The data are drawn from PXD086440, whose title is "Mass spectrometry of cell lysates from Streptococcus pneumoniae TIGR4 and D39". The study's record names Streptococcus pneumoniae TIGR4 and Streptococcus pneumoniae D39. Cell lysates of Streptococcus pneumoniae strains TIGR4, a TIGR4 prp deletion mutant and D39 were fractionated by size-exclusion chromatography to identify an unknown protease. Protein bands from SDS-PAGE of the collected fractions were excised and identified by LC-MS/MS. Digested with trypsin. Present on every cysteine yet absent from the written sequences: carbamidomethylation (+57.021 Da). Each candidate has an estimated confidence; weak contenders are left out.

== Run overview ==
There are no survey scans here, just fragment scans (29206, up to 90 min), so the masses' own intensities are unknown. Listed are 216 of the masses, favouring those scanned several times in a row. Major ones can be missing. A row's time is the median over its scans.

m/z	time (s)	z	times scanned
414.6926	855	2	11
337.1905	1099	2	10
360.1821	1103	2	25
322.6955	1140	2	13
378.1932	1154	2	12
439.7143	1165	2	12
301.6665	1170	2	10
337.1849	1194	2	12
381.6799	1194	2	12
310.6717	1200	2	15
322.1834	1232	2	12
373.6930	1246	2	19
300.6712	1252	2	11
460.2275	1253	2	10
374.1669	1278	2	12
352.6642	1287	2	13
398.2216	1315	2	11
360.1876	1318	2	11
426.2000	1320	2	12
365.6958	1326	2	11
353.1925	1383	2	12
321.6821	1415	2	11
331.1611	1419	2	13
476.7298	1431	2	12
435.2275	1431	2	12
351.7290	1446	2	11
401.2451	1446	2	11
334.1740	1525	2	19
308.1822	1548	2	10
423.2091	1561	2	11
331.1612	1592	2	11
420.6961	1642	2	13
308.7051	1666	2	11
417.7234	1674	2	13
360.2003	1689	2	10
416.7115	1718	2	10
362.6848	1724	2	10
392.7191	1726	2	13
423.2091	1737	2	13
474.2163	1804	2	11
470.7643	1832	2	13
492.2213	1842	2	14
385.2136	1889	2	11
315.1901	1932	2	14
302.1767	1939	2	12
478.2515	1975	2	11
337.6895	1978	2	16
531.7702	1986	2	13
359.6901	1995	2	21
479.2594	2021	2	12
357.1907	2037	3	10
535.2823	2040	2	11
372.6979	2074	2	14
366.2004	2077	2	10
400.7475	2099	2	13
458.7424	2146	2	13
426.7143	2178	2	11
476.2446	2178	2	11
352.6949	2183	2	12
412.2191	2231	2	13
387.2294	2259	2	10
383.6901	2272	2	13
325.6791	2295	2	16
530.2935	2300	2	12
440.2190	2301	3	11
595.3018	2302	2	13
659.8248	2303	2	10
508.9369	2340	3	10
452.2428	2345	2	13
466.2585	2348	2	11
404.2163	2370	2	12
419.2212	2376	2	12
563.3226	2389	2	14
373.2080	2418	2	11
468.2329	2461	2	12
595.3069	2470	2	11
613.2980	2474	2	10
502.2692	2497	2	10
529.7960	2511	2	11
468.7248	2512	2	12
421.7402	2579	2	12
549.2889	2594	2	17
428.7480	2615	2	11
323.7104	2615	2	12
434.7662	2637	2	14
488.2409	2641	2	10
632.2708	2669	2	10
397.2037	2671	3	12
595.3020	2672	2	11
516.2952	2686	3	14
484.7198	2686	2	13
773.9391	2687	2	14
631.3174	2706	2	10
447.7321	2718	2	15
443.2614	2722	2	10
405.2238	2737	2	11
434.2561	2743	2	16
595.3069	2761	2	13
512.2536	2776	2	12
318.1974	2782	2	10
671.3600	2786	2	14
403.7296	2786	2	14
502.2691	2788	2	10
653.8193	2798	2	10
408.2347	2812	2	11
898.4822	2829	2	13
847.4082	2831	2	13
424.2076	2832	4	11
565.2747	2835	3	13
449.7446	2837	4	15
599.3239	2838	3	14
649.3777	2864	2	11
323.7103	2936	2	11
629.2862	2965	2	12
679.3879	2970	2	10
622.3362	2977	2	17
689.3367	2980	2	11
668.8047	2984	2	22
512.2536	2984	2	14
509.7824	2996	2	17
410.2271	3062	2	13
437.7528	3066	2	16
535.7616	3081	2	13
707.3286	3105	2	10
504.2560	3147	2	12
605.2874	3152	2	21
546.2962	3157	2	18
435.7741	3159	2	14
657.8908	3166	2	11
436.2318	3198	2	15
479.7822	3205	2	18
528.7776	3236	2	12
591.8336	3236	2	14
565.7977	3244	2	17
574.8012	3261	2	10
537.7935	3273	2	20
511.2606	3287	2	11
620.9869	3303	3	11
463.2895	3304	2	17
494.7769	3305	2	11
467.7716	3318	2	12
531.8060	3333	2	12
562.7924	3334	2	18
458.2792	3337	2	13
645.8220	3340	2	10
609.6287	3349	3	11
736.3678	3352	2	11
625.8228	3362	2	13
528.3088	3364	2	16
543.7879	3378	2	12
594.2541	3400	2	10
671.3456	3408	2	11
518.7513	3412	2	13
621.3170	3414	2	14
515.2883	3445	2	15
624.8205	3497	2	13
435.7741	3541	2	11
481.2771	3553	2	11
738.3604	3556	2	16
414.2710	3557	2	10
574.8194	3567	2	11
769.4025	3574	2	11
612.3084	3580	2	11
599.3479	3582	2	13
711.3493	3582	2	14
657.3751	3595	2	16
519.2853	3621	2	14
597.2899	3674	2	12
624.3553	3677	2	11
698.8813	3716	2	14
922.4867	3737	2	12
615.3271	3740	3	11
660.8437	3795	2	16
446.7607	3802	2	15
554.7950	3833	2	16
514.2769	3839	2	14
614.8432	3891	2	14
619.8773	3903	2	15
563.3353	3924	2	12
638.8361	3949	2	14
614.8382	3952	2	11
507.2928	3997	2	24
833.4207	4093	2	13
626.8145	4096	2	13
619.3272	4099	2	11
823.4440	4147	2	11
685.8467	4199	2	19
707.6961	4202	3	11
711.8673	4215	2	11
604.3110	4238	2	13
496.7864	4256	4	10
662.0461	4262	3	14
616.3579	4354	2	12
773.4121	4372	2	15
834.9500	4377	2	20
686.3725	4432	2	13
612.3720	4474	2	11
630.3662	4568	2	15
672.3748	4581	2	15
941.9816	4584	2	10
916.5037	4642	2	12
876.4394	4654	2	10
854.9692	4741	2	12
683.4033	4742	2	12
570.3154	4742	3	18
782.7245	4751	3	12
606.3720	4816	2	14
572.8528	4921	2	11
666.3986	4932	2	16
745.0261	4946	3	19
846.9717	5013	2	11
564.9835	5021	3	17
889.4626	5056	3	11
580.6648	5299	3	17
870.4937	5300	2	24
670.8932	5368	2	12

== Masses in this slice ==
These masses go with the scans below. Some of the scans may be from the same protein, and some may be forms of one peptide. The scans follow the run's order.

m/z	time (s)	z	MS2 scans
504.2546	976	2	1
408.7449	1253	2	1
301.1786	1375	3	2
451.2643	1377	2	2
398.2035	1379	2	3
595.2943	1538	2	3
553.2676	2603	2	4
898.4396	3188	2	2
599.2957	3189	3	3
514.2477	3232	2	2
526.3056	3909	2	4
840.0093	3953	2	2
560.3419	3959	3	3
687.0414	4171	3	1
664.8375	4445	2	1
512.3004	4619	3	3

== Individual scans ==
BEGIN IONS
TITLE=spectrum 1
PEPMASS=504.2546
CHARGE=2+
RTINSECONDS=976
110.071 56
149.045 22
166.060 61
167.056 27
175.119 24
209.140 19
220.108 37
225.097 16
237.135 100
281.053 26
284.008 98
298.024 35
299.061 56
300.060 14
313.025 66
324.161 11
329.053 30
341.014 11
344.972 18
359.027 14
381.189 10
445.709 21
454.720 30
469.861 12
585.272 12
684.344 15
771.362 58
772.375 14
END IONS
Best match: VHSVGHSER, high, 99%
Source protein: Valine--tRNA ligase (valS, Q97S45)
Annotation: 237.135: b2; 771.362: y7; 110.071: immonium H; 454.720: y8++; 175.119: y1; 445.709: y8-H2O++; 209.140: a2; 684.344: y6; 585.272: y5; 324.161: b3; 381.189: int(HSVG)

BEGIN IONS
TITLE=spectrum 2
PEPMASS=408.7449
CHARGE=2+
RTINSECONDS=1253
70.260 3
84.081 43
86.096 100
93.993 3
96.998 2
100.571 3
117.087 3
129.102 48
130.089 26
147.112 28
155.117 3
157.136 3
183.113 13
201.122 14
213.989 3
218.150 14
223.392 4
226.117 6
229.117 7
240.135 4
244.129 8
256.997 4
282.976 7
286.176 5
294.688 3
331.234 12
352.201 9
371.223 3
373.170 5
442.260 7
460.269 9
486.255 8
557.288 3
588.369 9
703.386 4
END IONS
Best match: LDKELAK, high, 98%
Source protein: Valine--tRNA ligase (valS, Q97S45)
Annotation: 86.096: immonium L/I; 129.102: y1-H2O; 84.081: immonium K-NH3; 147.112: y1; 218.150: y2; 201.122: a2; 331.234: y3; 588.369: y5; 352.201: y6++; 460.269: y4; 486.255: b4; 244.129: int(DK); 229.117: b2; 442.260: y4-H2O; 373.170: int(DKE); 286.176: y5-NH3++; 703.386: y6; 294.688: y5++

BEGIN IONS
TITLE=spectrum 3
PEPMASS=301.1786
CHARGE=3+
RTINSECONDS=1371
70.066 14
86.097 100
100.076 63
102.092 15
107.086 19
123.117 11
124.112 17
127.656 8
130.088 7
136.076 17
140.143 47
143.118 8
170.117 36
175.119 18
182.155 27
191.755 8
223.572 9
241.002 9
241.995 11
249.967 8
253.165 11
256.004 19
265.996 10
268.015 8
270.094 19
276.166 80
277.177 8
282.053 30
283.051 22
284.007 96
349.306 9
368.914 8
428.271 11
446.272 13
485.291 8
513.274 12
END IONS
Best match: LRGEGITR, high, 98%
Source protein: Valine--tRNA ligase (valS, Q97S45)
Annotation: 86.097: immonium L/I; 276.166: y2; 175.119: y1; 446.272: y4; 513.274: b5; 253.165: b2-NH3

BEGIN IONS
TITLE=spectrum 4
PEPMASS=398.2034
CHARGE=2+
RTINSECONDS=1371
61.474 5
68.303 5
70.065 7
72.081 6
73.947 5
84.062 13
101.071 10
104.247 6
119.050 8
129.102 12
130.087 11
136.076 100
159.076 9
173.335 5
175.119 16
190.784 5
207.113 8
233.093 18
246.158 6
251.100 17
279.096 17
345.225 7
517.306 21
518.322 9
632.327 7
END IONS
Best match: YDATVAR, high, 99%
Source protein: Valine--tRNA ligase (valS, Q97S45)
Annotation: 136.076: immonium Y; 517.306: y5; 251.100: a2; 279.096: b2; 175.119: y1; 345.225: y3; 632.327: y6; 246.158: y2; 72.081: immonium V

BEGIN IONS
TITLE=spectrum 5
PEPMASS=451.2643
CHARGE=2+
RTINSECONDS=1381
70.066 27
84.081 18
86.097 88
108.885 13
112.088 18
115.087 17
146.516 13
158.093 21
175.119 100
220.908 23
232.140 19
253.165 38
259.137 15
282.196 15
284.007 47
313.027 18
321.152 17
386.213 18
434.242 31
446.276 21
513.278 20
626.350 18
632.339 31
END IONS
The same neutral mass as scan 3, in a different charge state and at about the same time. Recurring here: that scan's b5, y1 and y4.
Best match: LRGEGITR, high, 98%
Source protein: Valine--tRNA ligase (valS, Q97S45)
Annotation: 175.119: y1; 86.097: immonium L/I; 253.165: b2-NH3; 632.339: y6; 446.276: y4; 158.093: y1-NH3; 513.278: b5; 626.350: b6; 112.088: immonium R-NH3; 386.213: y7-NH3++; 259.137: y2-NH3

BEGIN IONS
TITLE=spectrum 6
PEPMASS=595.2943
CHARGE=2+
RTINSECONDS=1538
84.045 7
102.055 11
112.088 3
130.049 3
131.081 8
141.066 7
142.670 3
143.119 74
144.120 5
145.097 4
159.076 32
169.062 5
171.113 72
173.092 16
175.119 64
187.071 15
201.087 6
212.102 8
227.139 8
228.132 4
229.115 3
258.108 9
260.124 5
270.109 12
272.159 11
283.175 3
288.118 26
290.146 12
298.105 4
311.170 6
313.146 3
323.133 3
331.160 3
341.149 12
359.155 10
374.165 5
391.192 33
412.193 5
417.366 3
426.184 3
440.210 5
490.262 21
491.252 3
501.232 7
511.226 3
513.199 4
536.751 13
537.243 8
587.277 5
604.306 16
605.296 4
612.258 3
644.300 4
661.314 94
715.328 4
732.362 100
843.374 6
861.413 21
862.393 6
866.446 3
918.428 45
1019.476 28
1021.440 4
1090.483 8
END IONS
Best match: VATGEAGNVTDR, high, 99%
Source protein: Valine--tRNA ligase (valS, Q97S45)
Annotation: 732.362: y7; 143.119: a2; 171.113: b2; 175.119: y1; 918.428: y9; 391.192: y3; 159.076: int(TG); 1019.476: y10; 288.118: int(TGE); 861.413: y8; 490.262: y4; 604.306: y5; 173.092: int(AT); 187.071: int(GE); 536.751: y11-H2O++; 270.109: int(TGE-H2O); 290.146: y2; 102.055: immonium E; 272.159: b3; 359.155: int(ATGE); 258.108: int(GEA); 537.243: y11-NH3++; 131.081: int(TG-CO); 84.045: immonium E-H2O; 501.232: y10-H2O++; 141.066: int(TG-H2O); 311.170: b4-H2O; 201.087: int(EA); 374.165: y3-NH3; 440.210: b5-H2O; 169.062: int(GE-H2O); 587.277: y5-NH3; 145.097: int(AT-CO); 644.300: y6-NH3; 112.088: immonium R-NH3

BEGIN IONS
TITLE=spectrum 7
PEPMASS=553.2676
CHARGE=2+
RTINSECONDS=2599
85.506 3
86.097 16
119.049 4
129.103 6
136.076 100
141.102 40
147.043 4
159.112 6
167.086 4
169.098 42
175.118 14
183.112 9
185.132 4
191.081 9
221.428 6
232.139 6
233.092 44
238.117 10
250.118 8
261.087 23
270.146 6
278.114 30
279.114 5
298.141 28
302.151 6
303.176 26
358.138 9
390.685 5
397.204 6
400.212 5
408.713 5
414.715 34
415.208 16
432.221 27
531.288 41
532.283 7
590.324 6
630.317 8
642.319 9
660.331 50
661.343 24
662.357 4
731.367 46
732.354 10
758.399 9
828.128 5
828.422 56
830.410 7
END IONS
Best match: YNPAEVEAGR, high, 99%
Source protein: Valine--tRNA ligase (valS, Q97S45)
Annotation: 136.076: immonium Y; 828.422: y8; 660.331: y6; 731.367: y7; 169.098: int(PA); 531.288: y5; 141.102: int(PA-CO); 414.715: y8++; 278.114: b2; 298.141: int(PAE); 432.221: y4; 303.176: y3; 261.087: b2-NH3; 175.118: y1; 358.138: b3-NH3; 642.319: y6-H2O; 250.118: a2; 232.139: y2; 397.204: int(PAEV)

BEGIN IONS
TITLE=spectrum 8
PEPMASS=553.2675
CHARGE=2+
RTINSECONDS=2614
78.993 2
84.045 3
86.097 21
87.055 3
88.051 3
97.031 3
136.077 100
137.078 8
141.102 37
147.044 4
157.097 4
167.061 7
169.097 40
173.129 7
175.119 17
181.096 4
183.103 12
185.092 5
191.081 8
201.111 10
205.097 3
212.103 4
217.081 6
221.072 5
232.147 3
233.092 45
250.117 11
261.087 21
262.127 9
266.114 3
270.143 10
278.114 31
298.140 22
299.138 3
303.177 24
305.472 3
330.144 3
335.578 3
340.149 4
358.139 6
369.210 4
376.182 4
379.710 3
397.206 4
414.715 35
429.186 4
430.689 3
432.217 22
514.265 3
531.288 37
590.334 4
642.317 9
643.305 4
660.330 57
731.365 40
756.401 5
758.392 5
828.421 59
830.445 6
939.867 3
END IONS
The same precursor as scan 7 and at about the same time. Shared peaks include scan 7's y1, y3, y4, y5, y6, y7, y8 and y8++.
Best match: YNPAEVEAGR, high, 99%
Source protein: Valine--tRNA ligase (valS, Q97S45)
Annotation: 136.077: immonium Y; 828.421: y8; 660.330: y6; 169.097: int(PA); 731.365: y7; 531.288: y5; 141.102: int(PA-CO); 414.715: y8++; 278.114: b2; 303.177: y3; 298.140: int(PAE); 432.217: y4; 261.087: b2-NH3; 175.119: y1; 250.117: a2; 642.317: y6-H2O; 137.078: immonium Y isotope; 358.139: b3-NH3; 212.103: int(NP); 397.206: int(PAEV); 643.305: y6-NH3; 514.265: y5-NH3; 84.045: immonium E-H2O; 87.055: immonium N

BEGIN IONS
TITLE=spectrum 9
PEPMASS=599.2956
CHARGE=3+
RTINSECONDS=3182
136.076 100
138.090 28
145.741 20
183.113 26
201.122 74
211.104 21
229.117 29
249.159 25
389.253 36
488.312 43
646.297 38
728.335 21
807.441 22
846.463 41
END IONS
Best match: EVLYSDNEDDKVITR, fairly high, 90%
Source protein: Valine--tRNA ligase (valS, Q97S45)
Annotation: 136.076: immonium Y; 201.122: a2; 488.312: y4; 846.463: y7; 389.253: y3; 229.117: b2; 211.104: b2-H2O

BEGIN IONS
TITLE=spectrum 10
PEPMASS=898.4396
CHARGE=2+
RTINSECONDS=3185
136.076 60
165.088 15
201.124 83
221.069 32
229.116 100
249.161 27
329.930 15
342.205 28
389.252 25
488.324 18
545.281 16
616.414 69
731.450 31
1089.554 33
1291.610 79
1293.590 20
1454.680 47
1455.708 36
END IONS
The same neutral mass as scan 9, in a different charge state and at about the same time. The peaks in common include that scan's b2, y3 and y4.
Best match: EVLYSDNEDDKVITR, high, 99%
Source protein: Valine--tRNA ligase (valS, Q97S45)
Annotation: 229.116: b2; 201.124: a2; 1291.610: y11; 616.414: y5; 136.076: immonium Y; 1454.680: y12; 1089.554: y9; 731.450: y6; 342.205: b3; 389.252: y3; 488.324: y4; 545.281: y9++

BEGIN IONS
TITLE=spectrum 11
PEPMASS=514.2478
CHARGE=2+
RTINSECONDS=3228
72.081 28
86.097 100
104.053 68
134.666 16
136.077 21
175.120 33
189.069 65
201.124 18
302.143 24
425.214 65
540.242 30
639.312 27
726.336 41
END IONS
Best match: MGLSVDYSR, high, 99%
Source protein: Valine--tRNA ligase (valS, Q97S45)
Annotation: 86.097: immonium L/I; 104.053: immonium M; 425.214: y3; 189.069: b2; 726.336: y6; 175.120: y1; 540.242: y4; 72.081: immonium V; 639.312: y5; 136.077: immonium Y; 201.124: int(LS)

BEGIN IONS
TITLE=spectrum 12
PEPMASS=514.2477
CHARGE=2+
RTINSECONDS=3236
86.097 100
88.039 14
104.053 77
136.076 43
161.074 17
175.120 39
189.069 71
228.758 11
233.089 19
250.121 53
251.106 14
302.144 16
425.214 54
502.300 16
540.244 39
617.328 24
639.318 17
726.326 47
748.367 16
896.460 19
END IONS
The same precursor as scan 11 and at about the same time. Recurring here: that scan's b2, y1, y3, y4 and y5.
Best match: MGLSVDYSR, high, 99%
Source protein: Valine--tRNA ligase (valS, Q97S45)
Annotation: 86.097: immonium L/I; 104.053: immonium M; 189.069: b2; 425.214: y3; 136.076: immonium Y; 540.244: y4; 175.120: y1; 896.460: y8; 639.318: y5; 161.074: a2; 88.039: immonium D; 251.106: int(YS)

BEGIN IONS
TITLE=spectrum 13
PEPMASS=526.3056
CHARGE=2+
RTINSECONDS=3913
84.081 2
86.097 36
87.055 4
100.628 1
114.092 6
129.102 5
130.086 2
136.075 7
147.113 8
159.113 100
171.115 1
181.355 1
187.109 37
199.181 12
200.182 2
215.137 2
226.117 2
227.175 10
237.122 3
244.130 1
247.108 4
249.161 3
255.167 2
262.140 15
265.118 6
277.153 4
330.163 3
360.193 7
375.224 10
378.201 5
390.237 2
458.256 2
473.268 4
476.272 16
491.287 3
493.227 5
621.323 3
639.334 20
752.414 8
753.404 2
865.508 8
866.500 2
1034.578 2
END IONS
Best match: SVLLYTLDK, high, 99%
Source protein: Valine--tRNA ligase (valS, Q97S45)
Annotation: 159.113: a2; 187.109: b2; 86.097: immonium L/I; 639.334: y5; 476.272: y4; 262.140: y2; 199.181: int(LL-CO); 227.175: int(LL); 375.224: y3; 865.508: y7; 147.113: y1; 752.414: y6; 360.193: int(LYT-H2O); 136.075: immonium Y; 265.118: int(YT); 378.201: int(LYT); 129.102: y1-H2O; 493.227: int(YTLD); 247.108: int(YT-H2O); 277.153: int(LY); 491.287: int(LLYT); 249.161: int(LY-CO); 237.122: int(YT-CO); 621.323: y5-H2O; 390.237: int(LLY); 130.086: y1-NH3; 84.081: immonium K-NH3; 215.137: int(TL); 458.256: y4-H2O; 200.182: int(LL-CO) isotope; 244.130: y2-H2O

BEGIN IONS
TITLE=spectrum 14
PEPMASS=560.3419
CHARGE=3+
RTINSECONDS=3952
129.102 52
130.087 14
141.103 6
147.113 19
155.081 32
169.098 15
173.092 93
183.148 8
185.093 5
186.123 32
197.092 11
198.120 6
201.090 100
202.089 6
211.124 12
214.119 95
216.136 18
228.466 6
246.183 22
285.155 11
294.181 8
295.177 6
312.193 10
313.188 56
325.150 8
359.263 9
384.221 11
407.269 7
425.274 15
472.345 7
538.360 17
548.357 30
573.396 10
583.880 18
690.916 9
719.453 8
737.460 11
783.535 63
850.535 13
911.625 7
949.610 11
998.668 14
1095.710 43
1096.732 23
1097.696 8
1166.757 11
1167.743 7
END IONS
Best match: AEVNVAPSKPITILVK, high, 99%
Source protein: Valine--tRNA ligase (valS, Q97S45)
Annotation: 201.090: b2; 214.119: int(VN); 173.092: a2; 783.535: y7; 313.188: int(VNV); 129.102: y1-H2O; 1095.710: y10; 186.123: int(VN-CO); 548.357: y10++; 246.183: y2; 147.113: y1; 216.136: int(SK); 583.880: y11++; 538.360: int(PITIL); 169.098: int(AP); 425.274: int(PITI); 130.087: y1-NH3; 998.668: y9; 1166.757: y11; 285.155: int(NVA); 573.396: y5; 312.193: int(PIT); 359.263: y3; 294.181: int(PIT-H2O); 911.625: y8; 472.345: y4; 141.103: int(AP-CO); 185.093: int(PS)

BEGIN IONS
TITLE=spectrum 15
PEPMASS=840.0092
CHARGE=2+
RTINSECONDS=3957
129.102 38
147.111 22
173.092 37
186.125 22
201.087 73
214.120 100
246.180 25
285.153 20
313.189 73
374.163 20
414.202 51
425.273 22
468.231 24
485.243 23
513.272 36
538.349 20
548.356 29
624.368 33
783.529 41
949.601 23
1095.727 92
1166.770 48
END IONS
The same neutral mass as scan 14, at another charge and at about the same time. Recurring here: that scan's b2, y1, y2, y7, y10, y10++ and y11.
Best match: AEVNVAPSKPITILVK, fairly high, 90%
Source protein: Valine--tRNA ligase (valS, Q97S45)
Annotation: 214.120: int(VN); 1095.727: y10; 201.087: b2; 313.189: int(VNV); 414.202: b4; 1166.770: y11; 783.529: y7; 129.102: y1-H2O; 173.092: a2; 513.272: b5; 624.368: int(PSKPIT); 548.356: y10++; 246.180: y2; 425.273: int(PITI); 186.125: int(VN-CO); 147.111: y1

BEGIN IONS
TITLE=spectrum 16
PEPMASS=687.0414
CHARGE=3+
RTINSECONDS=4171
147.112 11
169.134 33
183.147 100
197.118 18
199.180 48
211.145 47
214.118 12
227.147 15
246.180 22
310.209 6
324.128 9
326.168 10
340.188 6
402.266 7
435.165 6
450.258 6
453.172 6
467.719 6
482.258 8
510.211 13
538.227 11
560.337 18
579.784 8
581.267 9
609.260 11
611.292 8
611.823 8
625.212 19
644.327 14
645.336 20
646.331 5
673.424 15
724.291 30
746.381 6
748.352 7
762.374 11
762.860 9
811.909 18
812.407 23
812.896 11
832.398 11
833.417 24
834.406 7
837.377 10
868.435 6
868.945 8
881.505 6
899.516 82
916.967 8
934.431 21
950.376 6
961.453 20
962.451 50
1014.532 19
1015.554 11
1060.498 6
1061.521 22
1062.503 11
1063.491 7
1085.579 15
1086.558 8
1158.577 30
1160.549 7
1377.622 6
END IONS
Best match: LIPIVGDEHADPELGTGVVK, high, 99%
Source protein: Valine--tRNA ligase (valS, Q97S45)
Annotation: 899.516: y9; 199.180: a2; 812.407: y16++ isotope; 246.180: y2; 1014.532: y10; 811.909: y16++; 560.337: y6; 1085.579: y11; 673.424: y7; 147.112: y1; 762.374: y15++; 324.128: int(HAD); 611.823: y12++; 482.258: int(PIVGD); 916.967: y18++; 402.266: y4; 310.209: int(PIV); 340.188: int(PEL); 453.172: int(DEHA); 881.505: y9-H2O; 868.435: y17++; 450.258: y9++

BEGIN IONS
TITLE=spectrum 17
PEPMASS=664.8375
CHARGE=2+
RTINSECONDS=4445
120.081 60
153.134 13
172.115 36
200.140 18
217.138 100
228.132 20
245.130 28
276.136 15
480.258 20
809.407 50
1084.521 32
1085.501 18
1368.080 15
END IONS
Best match: MIFQSLEFTGR, fairly high, 90%
Source protein: Valine--tRNA ligase (valS, Q97S45)
Annotation: 217.138: a2; 120.081: immonium F; 809.407: y7; 1084.521: y9; 245.130: b2; 480.258: y4; 276.136: int(FQ)

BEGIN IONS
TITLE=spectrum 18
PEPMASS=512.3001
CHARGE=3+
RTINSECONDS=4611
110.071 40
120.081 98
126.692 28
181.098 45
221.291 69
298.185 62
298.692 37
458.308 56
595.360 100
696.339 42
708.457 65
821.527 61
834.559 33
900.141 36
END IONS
Best match: QPFQNVLIHGLIR, fairly high, 90%
Source protein: Valine--tRNA ligase (valS, Q97S45)
Annotation: 595.360: y5; 120.081: immonium F; 298.185: y5++; 821.527: y7; 458.308: y4; 696.339: b6-H2O; 110.071: immonium H

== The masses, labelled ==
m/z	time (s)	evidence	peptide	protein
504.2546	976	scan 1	VHSVGHSER	valS
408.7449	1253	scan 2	LDKELAK	valS
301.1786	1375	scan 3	LRGEGITR	valS
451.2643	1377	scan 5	LRGEGITR	valS
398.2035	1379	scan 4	YDATVAR	valS
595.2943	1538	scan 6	VATGEAGNVTDR	valS
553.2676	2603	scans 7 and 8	YNPAEVEAGR	valS
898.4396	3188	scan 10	EVLYSDNEDDKVITR	valS
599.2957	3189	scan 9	EVLYSDNEDDKVITR	valS
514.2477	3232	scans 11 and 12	MGLSVDYSR	valS
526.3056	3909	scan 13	SVLLYTLDK	valS
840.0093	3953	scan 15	AEVNVAPSKPITILVK	valS
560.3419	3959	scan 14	AEVNVAPSKPITILVK	valS
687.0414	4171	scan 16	LIPIVGDEHADPELGTGVVK	valS
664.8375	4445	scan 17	MIFQSLEFTGR	valS
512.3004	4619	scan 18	QPFQNVLIHGLIR	valS

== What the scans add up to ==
- Scans 1, 2, 3, 4, 5, 6, 7, 8, 9, 10, 11, 12, 13, 14, 15, 16, 17 and 18: 13 peptides of Valine--tRNA ligase (valS, Q97S45). These scans cover residues 9-18, 98-105, 135-143, 255-274, 340-348, 491-514, 600-611, 658-681, 742-757, 822-828 and 868-874 of its 883 residues.